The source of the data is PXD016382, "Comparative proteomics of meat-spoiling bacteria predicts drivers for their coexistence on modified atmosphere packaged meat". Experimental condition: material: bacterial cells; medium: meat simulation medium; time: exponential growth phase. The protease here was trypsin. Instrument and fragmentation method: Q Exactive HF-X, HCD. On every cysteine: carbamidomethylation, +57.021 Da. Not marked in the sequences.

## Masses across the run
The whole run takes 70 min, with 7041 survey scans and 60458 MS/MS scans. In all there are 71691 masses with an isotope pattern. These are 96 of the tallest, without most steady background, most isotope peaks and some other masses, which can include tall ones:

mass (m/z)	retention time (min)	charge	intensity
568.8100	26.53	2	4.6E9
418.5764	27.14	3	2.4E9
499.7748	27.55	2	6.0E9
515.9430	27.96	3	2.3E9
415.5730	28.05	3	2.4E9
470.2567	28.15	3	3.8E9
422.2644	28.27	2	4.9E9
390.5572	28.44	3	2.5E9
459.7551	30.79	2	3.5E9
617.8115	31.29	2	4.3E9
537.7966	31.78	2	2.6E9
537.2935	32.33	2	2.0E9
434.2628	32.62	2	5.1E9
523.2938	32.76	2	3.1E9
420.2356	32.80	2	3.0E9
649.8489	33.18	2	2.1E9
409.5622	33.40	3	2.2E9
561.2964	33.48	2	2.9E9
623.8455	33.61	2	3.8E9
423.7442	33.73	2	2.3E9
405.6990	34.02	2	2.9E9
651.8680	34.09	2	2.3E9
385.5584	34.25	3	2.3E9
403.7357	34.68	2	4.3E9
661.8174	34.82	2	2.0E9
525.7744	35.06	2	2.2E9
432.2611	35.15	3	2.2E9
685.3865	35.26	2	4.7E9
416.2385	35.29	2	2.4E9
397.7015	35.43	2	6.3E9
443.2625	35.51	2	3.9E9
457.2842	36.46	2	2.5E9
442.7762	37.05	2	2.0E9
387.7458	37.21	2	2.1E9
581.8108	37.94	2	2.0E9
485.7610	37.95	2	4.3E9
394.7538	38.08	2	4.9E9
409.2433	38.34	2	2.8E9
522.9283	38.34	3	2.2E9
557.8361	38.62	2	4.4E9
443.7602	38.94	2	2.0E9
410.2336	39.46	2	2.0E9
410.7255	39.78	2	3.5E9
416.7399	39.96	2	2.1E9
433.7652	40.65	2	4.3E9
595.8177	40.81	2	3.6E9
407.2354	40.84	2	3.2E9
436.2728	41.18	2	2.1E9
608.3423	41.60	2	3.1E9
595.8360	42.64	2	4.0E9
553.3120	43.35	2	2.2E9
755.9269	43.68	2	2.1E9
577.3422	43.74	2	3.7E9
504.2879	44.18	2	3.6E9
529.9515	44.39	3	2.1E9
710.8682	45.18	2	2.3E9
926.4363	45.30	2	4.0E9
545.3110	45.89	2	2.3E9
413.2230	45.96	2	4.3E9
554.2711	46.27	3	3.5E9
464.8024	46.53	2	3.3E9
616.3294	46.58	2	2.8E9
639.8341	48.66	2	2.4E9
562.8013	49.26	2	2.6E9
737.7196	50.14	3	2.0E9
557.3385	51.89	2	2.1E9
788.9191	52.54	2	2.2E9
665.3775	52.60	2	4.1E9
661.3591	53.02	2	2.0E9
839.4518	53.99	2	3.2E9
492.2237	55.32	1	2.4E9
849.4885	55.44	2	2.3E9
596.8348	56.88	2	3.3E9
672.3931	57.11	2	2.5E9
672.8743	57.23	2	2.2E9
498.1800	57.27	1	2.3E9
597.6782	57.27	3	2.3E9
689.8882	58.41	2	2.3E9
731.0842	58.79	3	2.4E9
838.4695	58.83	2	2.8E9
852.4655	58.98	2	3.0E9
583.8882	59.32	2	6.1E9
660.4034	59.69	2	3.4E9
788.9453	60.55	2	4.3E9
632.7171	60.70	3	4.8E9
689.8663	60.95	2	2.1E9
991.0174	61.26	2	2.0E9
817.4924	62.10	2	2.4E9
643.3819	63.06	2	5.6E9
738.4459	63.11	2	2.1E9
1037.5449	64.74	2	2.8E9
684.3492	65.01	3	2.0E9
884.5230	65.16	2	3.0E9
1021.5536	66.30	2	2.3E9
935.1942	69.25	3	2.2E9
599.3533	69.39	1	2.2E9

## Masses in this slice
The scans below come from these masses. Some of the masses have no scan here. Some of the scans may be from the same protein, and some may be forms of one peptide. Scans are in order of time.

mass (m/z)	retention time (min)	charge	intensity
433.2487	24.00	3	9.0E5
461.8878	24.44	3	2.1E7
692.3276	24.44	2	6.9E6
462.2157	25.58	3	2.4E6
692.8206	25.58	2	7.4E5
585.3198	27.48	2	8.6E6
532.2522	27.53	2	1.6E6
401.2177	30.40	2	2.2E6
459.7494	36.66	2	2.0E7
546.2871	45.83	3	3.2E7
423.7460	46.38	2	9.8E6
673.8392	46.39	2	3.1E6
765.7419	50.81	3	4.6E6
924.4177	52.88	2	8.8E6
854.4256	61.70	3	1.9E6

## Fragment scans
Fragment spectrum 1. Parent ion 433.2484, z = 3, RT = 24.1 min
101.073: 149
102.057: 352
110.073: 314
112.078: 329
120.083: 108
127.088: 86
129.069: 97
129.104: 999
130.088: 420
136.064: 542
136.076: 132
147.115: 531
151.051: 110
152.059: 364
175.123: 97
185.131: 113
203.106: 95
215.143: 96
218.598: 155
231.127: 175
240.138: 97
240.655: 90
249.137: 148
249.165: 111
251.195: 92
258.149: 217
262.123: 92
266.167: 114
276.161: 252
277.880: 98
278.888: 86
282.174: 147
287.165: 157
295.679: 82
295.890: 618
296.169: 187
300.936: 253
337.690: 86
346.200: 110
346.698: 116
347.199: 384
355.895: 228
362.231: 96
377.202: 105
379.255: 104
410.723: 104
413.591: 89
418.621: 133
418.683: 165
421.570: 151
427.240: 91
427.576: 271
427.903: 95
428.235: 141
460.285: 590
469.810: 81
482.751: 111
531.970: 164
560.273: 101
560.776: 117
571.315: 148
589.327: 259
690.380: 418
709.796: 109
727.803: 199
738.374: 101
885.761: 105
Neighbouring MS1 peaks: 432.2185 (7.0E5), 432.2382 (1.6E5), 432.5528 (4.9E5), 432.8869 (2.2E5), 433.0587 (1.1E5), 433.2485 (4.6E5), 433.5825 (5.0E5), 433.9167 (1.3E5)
Fragment ions: y1 at 147.115; y2 at 276.161; y3 at 347.199; y4 at 460.285; y5 at 589.327; y6 at 690.380; b2 at 266.167; b3 at 379.255; b4^2 at 240.655; y1-H2O at 129.104; y1-NH3 at 130.088; y2-H2O at 258.149; y5-H2O at 571.315; b2-NH3 at 249.137; b5-H2O^2 at 295.679; b5-NH3^2 at 296.169; b6-H2O^2 at 346.200; b6-NH3^2 at 346.698; b7-H2O^2 at 410.723; prec-NH3^3 at 427.576; immonium Q at 101.073; immonium E at 102.057; immonium H at 110.073
Peptide matches:
1) KHLTQTELAEK, confident, 99%
Protein: Predicted transcriptional regulator (BTBSAS_20280, A0A1D2KE12)

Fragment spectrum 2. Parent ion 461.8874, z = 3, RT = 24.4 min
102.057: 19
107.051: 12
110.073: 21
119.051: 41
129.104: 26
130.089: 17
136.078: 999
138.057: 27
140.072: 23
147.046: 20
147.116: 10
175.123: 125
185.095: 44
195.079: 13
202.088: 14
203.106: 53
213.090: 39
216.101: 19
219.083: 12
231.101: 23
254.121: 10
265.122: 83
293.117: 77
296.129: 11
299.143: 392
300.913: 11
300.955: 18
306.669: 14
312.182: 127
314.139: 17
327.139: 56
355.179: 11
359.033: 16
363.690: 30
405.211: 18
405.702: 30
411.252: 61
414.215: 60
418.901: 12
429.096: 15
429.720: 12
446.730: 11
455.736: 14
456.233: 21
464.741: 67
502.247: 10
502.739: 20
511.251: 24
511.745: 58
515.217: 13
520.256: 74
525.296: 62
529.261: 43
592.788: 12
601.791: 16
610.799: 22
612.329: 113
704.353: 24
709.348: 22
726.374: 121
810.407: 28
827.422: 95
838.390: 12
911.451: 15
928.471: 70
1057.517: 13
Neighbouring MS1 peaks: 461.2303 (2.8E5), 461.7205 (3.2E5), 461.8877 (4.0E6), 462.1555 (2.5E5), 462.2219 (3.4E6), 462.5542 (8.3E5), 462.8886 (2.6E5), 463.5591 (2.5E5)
Fragment ions: y1 at 175.123; y2 at 312.182; y3 at 411.252; y4 at 525.296; y5 at 612.329; y5^2 at 306.669; y6 at 726.374; y6^2 at 363.690; y7 at 827.422; y7^2 at 414.215; y8 at 928.471; y8^2 at 464.741; y9 at 1057.517; y9^2 at 529.261; y10^2 at 610.799; b2 at 327.139; y6-NH3 at 709.348; y6-NH3^2 at 355.179; y7-H2O^2 at 405.211; y7-NH3^2 at 405.702; y8-NH3 at 911.451; y8-H2O^2 at 455.736; y9-H2O^2 at 520.256; y10-H2O^2 at 601.791; a2 at 299.143; internal-TT-H2O at 185.095; internal-TT at 203.106; internal-ET-H2O at 213.090; internal-TN at 216.101; internal-ET at 231.101; internal-YE-CO at 265.122; internal-YE at 293.117; immonium E at 102.057; immonium H at 110.073; immonium Y at 136.078
Peptide matches:
1) YYETTNSNVHR, confident, 99%
Protein: Cysteine desulfurase (sufS, A0A1D2JWC2)

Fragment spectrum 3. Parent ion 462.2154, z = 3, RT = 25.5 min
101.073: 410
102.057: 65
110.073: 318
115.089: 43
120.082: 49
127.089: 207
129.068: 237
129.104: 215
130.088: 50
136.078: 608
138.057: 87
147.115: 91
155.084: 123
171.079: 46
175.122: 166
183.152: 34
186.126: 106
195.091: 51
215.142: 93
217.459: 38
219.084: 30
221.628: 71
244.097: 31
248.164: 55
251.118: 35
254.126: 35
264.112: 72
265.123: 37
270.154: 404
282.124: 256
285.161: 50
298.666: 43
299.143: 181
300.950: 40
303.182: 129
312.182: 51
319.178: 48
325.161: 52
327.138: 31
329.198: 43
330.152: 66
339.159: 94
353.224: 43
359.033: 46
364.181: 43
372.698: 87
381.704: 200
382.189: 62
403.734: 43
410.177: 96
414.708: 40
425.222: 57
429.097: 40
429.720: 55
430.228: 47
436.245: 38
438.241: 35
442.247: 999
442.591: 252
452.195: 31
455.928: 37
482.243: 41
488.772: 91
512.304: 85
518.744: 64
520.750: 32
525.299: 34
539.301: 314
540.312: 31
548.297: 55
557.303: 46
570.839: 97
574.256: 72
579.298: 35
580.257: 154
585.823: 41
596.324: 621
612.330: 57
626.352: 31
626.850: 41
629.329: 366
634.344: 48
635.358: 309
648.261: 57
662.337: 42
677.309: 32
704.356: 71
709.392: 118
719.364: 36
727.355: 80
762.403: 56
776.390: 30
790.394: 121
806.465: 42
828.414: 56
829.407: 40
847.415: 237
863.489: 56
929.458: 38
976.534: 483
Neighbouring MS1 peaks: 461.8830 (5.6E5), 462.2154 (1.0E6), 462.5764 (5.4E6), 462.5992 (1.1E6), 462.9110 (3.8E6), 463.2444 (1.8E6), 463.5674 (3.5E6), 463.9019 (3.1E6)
Compared with scan 2, the neutral mass is about 0.98 Da heavier. The peaks in common include that scan's b2, y1, y2, y4 and y5. Moved by the same mass, divided by the ion's charge: that scan's y6 to 727.355, y6^2 to 364.181, y7 to 828.414, y7^2 to 414.708, y8 to 929.458.
Fragment ions: y1 at 175.122; y2 at 312.182; y4 at 525.299; y5 at 612.330; y6 at 727.355; y6^2 at 364.181; y7 at 828.414; y7^2 at 414.708; y8 at 929.458; b2 at 327.138; y9-H2O^2 at 520.750; a2 at 299.143; immonium E at 102.057; immonium H at 110.073; immonium Y at 136.078
Peptide matches:
1) YYETTN(+0.98)SNVHR, probable, 90%
Protein: Cysteine desulfurase (sufS, A0A1D2JWC2)

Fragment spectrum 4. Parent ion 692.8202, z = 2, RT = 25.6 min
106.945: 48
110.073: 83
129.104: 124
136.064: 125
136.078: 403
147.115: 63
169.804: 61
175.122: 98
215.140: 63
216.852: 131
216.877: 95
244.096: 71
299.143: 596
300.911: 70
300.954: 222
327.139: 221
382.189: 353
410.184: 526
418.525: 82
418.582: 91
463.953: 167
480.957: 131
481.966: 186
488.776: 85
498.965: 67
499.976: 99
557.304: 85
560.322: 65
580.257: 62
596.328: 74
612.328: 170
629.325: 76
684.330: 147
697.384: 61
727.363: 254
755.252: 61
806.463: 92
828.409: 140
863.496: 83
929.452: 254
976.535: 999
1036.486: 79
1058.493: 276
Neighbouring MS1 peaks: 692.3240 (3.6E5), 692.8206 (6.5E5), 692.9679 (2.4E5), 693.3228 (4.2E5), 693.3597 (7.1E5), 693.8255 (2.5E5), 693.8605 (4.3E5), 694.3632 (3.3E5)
The same neutral mass as scan 3, at another charge and at about the same time. Recurring here: that scan's b2, y1, y5, y6, y7 and y8.
Fragment ions: y1 at 175.122; y5 at 612.328; y6 at 727.363; y7 at 828.409; y8 at 929.452; y9 at 1058.493; b2 at 327.139; a2 at 299.143; immonium H at 110.073; immonium Y at 136.078
Peptide matches:
1) YYETTN(+0.98)SNVHR, probable, 95%
Protein: Cysteine desulfurase (sufS, A0A1D2JWC2)

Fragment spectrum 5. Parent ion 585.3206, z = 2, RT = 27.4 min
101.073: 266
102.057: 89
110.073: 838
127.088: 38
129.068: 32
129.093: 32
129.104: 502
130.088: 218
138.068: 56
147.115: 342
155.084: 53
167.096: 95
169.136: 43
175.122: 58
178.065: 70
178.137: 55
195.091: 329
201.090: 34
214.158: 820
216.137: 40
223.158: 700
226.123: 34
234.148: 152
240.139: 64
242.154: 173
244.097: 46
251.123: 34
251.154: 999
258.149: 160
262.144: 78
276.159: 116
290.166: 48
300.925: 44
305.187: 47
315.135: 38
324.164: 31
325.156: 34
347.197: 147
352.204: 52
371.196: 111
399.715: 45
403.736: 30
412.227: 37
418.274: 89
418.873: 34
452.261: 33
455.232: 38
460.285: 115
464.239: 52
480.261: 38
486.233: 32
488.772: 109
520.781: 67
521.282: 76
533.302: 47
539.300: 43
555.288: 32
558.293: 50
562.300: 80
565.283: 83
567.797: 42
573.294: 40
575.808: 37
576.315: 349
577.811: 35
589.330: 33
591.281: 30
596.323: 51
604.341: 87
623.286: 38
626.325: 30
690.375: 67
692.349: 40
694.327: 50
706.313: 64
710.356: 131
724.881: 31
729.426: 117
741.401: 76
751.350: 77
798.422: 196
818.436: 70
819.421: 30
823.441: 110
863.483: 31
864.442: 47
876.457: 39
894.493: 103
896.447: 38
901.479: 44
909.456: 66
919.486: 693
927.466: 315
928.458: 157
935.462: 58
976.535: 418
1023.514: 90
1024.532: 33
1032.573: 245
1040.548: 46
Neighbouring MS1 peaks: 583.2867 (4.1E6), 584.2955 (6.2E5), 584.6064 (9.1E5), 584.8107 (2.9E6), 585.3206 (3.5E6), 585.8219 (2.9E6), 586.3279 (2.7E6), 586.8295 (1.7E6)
Relative to scan 1, the neutral mass is about 128.10 Da lighter. Recurring here: that scan's y1, y2, y3, y4, y5 and y6. Shifted by that mass: that scan's b3 to 251.154 (b2 here).
Fragment ions: y1 at 147.115; y2 at 276.159; y3 at 347.197; y4 at 460.285; y5 at 589.330; y6 at 690.375; y7 at 818.436; y8 at 919.486; y9 at 1032.573; b2 at 251.154; b3 at 352.204; b4 at 480.261; b6 at 710.356; b7 at 823.441; b7^2 at 412.227; b9 at 1023.514; y1-H2O at 129.104; y1-NH3 at 130.088; y2-H2O at 258.149; y8-H2O at 901.479; b6-H2O at 692.349; a2 at 223.158; prec-H2O^2 at 576.315; internal-AE at 201.090; immonium Q at 101.073; immonium E at 102.057; immonium H at 110.073
Peptide matches:
1) HLTQTELAEK, confident, 99%
Protein: Predicted transcriptional regulator (BTBSAS_20280, A0A1D2KE12)

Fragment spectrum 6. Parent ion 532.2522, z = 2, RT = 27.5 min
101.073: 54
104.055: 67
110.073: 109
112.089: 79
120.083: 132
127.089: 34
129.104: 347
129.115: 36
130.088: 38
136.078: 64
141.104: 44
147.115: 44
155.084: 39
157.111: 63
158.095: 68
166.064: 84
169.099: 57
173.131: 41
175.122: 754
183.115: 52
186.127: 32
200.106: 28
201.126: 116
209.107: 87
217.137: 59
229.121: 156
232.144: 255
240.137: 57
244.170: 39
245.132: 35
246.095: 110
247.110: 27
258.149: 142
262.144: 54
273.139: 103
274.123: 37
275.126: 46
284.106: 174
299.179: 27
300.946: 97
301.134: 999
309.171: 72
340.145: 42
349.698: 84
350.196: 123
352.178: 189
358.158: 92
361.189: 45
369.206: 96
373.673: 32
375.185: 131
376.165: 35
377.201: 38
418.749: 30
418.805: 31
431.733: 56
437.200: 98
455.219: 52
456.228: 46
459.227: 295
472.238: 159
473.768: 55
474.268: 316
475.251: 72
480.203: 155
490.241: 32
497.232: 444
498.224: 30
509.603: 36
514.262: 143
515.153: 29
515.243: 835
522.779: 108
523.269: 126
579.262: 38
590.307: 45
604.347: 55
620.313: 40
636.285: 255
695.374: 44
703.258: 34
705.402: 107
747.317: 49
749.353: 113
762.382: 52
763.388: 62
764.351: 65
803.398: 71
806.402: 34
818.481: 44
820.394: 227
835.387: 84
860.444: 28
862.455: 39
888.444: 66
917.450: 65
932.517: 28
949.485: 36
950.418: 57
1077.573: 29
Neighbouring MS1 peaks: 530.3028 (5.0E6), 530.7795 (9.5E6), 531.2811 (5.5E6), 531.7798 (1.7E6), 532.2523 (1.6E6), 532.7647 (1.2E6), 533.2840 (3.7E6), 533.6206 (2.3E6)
Fragment ions: y1 at 175.122; y3 at 377.201; y5 at 579.262; y6 at 636.285; y7 at 764.351; y8 at 835.387; y9 at 950.418; b2 at 229.121; y1-H2O at 157.111; y1-NH3 at 158.095; y7-NH3 at 747.317; y7-H2O^2 at 373.673; a2 at 201.126; immonium Q at 101.073; immonium M at 104.055; immonium R-NH3 at 112.089; immonium R at 129.115
Peptide matches:
1) LDAQGSDMAR, confident, 99%
Protein: Lactococcin 972 family bacteriocin (BTBSAS_180037, A0A2X0QG53)

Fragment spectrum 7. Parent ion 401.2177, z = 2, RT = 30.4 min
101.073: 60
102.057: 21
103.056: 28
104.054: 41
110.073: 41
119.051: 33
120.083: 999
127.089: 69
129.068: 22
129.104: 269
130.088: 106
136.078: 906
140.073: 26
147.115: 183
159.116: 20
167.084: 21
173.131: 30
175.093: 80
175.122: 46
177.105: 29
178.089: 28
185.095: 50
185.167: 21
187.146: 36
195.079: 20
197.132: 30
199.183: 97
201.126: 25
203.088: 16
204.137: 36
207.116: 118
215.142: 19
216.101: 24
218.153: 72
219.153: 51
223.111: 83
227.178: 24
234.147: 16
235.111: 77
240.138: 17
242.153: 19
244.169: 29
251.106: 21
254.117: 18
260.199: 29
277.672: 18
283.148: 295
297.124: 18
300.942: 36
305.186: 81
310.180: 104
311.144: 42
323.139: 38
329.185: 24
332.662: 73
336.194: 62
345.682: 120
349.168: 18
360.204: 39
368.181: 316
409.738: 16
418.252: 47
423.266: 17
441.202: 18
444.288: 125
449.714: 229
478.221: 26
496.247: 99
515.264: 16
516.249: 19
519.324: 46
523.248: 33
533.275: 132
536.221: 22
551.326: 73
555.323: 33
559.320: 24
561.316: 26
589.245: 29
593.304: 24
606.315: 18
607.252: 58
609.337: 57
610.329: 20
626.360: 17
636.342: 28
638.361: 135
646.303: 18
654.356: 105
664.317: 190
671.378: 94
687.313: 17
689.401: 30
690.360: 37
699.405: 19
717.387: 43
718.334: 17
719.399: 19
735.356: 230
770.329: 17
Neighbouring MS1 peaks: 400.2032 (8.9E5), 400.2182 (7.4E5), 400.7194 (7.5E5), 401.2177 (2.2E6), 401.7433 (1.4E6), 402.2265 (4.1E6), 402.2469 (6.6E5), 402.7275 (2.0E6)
Fragment ions: y1 at 147.115; y2 at 260.199; y5 at 551.326; y6 at 638.361; b2 at 251.106; y1-H2O at 129.104; y1-NH3 at 130.088; a2 at 223.111; immonium F at 120.083; immonium Y at 136.078
Peptide matches:
1) YSGFSIK, probable, 95%
Protein: MarR family transcriptional regulator (CKN69_06510, A0A2R8A2Z6, Carnobacterium divergens)

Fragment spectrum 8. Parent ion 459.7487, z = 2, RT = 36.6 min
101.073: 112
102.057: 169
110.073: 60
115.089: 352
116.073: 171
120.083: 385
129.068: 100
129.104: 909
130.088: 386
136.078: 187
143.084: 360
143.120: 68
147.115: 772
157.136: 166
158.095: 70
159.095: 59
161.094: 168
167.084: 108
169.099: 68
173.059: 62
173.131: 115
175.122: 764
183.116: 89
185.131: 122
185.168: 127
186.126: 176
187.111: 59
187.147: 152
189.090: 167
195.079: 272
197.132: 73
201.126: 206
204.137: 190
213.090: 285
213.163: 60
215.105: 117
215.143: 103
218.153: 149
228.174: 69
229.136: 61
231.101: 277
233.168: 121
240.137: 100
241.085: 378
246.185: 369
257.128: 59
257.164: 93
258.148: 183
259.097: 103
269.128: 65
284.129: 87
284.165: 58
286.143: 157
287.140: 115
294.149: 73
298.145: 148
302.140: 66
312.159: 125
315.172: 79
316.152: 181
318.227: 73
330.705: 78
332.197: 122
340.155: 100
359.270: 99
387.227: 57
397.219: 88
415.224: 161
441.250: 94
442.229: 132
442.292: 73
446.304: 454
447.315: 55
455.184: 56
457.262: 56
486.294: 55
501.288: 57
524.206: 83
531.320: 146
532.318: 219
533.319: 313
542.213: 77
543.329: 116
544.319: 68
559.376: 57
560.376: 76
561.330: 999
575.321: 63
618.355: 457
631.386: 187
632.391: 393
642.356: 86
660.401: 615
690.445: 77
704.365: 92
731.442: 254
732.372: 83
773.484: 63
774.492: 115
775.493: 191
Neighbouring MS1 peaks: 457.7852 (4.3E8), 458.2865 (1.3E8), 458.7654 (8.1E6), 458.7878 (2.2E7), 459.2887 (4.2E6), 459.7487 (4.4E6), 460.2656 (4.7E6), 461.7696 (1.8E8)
Fragment ions: y1 at 147.115; y2 at 246.185; y3 at 359.270; y4 at 446.304; y5 at 561.330; y6 at 660.401; y6^2 at 330.705; b2 at 259.097; y1-H2O at 129.104; y1-NH3 at 130.088; y2-H2O at 228.174; y4-NH3^2 at 215.143; b2-H2O at 241.085; b3-H2O at 340.155; b4-H2O at 455.184; b5-H2O at 542.213; a1 at 102.057; a2 at 231.101; internal-VDS-H2O at 284.129; internal-DSL-H2O at 298.145; internal-VDS at 302.140; internal-DSL at 316.152; internal-VDSL at 415.224
Peptide matches:
1) EEVDSLVK, confident, 99%
Protein: Cysteine desulfurase (sufS, A0A1D2JWC2)

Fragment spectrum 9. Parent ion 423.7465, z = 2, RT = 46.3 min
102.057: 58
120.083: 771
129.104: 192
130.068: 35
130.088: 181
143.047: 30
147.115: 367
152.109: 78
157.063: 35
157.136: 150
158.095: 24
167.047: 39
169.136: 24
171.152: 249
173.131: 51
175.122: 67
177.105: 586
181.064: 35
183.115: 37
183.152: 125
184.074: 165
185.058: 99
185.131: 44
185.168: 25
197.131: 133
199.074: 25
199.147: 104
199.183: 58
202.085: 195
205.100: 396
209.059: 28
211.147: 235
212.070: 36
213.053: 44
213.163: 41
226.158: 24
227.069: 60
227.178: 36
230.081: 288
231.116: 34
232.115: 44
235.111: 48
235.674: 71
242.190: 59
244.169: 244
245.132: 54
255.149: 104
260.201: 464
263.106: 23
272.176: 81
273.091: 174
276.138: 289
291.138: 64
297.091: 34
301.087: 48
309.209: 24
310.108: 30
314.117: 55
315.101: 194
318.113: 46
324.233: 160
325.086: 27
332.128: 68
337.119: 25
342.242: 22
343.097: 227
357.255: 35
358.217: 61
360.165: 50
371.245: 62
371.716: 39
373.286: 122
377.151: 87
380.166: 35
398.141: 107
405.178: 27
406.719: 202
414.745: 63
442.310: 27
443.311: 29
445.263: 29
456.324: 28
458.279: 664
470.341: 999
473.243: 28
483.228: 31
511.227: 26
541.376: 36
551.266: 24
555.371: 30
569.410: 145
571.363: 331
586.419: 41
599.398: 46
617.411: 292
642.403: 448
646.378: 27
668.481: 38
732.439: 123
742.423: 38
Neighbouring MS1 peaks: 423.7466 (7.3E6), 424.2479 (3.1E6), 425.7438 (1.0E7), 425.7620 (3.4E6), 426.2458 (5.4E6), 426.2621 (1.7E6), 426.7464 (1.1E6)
Fragment ions: y1 at 147.115; y2 at 260.201; y3 at 373.286; y4 at 470.341; y4^2 at 235.674; y5 at 617.411; y5^2 at 309.209; y6 at 732.439; b2 at 230.081; b3 at 377.151; y1-H2O at 129.104; y1-NH3 at 130.088; y2-H2O at 242.190; b2-H2O at 212.070; b2-NH3 at 213.053; a2 at 202.085; prec-H2O^2 at 414.745; internal-PIL at 324.233; internal-FPI at 358.217; internal-DFPI at 473.243; immonium F at 120.083
Peptide matches:
1) NDFPILK, confident, 99%
Protein: Cysteine desulfurase (sufS, A0A1D2JWC2)

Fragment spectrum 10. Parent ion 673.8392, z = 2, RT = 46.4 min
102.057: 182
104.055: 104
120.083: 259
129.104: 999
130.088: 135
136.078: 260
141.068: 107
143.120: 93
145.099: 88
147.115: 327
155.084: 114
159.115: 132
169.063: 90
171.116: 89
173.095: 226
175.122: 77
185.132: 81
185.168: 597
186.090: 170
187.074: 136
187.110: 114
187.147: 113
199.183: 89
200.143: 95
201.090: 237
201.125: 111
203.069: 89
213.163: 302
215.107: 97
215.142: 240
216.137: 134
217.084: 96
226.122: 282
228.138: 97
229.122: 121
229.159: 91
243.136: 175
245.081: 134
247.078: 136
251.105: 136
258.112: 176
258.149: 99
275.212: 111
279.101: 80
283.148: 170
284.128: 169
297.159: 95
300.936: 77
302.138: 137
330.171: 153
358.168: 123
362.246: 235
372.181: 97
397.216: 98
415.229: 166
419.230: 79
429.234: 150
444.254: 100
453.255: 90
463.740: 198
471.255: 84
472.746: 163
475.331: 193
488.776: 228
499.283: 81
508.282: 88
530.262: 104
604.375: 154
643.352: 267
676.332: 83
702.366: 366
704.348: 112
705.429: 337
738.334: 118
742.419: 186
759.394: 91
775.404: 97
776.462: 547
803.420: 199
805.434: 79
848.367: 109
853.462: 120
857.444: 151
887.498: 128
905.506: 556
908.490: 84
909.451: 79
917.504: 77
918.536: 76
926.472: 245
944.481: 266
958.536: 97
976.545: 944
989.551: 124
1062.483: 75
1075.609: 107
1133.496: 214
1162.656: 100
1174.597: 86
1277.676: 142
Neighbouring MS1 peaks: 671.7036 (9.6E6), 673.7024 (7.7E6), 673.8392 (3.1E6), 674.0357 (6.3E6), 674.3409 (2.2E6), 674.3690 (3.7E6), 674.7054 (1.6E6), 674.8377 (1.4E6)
Fragment ions: y1 at 147.115; y4 at 419.230; y6 at 702.366; y7 at 803.420; b2 at 173.095; y1-H2O at 129.104; y1-NH3 at 130.088; b2-H2O at 155.084; b3-H2O at 226.122; a2 at 145.099; a3 at 216.137
Peptide matches:
1) ATANWTPWGTNK, probable, 90%
Protein: Lactococcin 972 family bacteriocin (BTBSAS_180037, A0A2X0QG53)

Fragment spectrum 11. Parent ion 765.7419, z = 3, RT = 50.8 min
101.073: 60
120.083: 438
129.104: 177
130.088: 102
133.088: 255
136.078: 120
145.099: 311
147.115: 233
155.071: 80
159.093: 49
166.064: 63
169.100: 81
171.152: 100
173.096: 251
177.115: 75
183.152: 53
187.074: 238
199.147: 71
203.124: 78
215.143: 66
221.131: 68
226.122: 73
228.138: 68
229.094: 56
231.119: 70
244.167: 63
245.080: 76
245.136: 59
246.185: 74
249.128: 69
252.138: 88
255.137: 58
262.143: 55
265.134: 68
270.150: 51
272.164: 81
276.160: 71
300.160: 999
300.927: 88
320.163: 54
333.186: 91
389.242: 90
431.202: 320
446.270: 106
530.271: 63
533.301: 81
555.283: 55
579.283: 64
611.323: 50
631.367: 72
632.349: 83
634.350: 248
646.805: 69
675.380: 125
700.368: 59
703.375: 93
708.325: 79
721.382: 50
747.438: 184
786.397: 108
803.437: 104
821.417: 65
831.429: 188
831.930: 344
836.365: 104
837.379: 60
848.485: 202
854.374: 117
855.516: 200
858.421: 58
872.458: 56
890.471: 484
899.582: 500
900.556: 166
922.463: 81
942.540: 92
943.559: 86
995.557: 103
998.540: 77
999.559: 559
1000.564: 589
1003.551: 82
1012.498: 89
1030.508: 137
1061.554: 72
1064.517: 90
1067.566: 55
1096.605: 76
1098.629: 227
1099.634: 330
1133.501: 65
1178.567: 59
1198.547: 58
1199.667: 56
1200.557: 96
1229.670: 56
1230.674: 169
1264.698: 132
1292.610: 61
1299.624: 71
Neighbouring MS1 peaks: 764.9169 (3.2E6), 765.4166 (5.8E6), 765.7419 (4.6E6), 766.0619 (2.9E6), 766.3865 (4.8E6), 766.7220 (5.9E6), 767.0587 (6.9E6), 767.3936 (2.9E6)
Fragment ions: y1 at 147.115; y2 at 246.185; y4 at 446.270; y5 at 533.301; y6 at 634.350; y7 at 747.438; y8 at 848.485; y9 at 995.557; y10 at 1096.605; y12 at 1264.698; y20^2 at 1061.554; b2 at 173.096; b3 at 320.163; b10 at 1030.508; y1-H2O at 129.104; y1-NH3 at 130.088; b10-H2O at 1012.498; b11-H2O^2 at 555.283; b17-H2O^2 at 872.458; a2 at 145.099; immonium F at 120.083
Peptide matches:
1) TAFTNSGHTLPATFTLTSAEVK at M+1, confident, 99%
Protein: WxL domain-containing protein (CNY62_07770, A0A1D2KBM1)

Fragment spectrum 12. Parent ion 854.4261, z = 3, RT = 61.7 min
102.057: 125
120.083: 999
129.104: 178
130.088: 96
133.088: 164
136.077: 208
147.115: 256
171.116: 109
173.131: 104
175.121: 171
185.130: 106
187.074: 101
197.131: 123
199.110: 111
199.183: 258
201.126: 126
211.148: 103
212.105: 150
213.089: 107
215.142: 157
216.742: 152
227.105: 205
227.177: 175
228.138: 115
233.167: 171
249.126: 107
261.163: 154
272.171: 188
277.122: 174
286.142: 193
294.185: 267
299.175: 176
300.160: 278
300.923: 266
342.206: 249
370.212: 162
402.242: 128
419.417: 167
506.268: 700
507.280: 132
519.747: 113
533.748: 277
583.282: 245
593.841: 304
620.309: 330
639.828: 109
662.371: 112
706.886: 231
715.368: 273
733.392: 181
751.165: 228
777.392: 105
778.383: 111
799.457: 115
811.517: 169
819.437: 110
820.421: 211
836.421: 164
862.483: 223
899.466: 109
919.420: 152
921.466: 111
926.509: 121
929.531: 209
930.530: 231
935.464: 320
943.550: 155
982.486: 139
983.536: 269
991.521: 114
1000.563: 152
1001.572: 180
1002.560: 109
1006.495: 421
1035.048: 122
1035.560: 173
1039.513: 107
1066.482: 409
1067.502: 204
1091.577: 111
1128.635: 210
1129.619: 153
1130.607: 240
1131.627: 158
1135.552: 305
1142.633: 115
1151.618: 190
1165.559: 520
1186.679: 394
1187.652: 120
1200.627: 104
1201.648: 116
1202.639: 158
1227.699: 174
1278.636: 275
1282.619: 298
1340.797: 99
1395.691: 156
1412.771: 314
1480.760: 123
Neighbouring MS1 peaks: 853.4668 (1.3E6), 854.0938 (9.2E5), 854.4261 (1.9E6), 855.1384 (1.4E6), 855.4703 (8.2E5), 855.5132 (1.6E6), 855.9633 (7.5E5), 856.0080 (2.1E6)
Fragment ions: y1 at 147.115; y2 at 294.185; y4 at 506.268; y5 at 620.309; y6 at 733.392; y7 at 820.421; y8 at 935.464; y9 at 1006.495; y10 at 1135.552; y11 at 1282.619; y12 at 1395.691; b8 at 919.420; b9 at 1066.482; b9^2 at 533.748; b10 at 1165.559; b10^2 at 583.282; b11 at 1278.636; b11^2 at 639.828; y1-H2O at 129.104; y1-NH3 at 130.088; b19-H2O^2 at 1067.502; immonium E at 102.057; immonium F at 120.083; immonium Y at 136.077
Peptide matches:
1) YRPNAMEGFVLFEADSINPDFK at M+1, confident, 99%
Protein: Predicted transcriptional regulator (BTBSAS_20280, A0A1D2KE12)

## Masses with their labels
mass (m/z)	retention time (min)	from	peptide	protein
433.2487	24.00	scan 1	KHLTQTELAEK	Predicted transcriptional regulator (A0A1D2KE12)
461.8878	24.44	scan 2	YYETTNSNVHR	sufS
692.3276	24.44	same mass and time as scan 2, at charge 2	YYETTNSNVHR	sufS
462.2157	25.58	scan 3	YYETTN(+0.98)SNVHR	sufS
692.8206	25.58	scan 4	YYETTN(+0.98)SNVHR	sufS
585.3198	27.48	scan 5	HLTQTELAEK	Predicted transcriptional regulator (A0A1D2KE12)
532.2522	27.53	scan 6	LDAQGSDMAR	Lactococcin 972 family bacteriocin (A0A2X0QG53)
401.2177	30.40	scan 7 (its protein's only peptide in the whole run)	YSGFSIK	MarR family transcriptional regulator (A0A2R8A2Z6) (rests on one peptide)
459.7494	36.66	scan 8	EEVDSLVK	sufS
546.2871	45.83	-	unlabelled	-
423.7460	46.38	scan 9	NDFPILK	sufS
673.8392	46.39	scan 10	ATANWTPWGTNK	Lactococcin 972 family bacteriocin (A0A2X0QG53)
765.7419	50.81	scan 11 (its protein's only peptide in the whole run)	TAFTNSGHTLPATFTLTSAEVK at M+1	WxL domain-containing protein (A0A1D2KBM1) (rests on one peptide)
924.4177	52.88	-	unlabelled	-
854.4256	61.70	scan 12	YRPNAMEGFVLFEADSINPDFK at M+1	Predicted transcriptional regulator (A0A1D2KE12)

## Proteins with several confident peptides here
- Scans 1, 5 and 12: 3 peptides of Predicted transcriptional regulator (BTBSAS_20280, A0A1D2KE12). These scans cover residues 15-25 and 175-196 of its 221 residues.
- Scans 2, 3, 4, 8 and 9: 3 peptides of Cysteine desulfurase (sufS, A0A1D2JWC2). These scans cover residues 8-14, 44-54 and 389-396 of its 410 residues.
- Scans 6 and 10: 2 peptides of Lactococcin 972 family bacteriocin (BTBSAS_180037, A0A2X0QG53). These scans cover residues 36-45 and 106-117 of its 124 residues.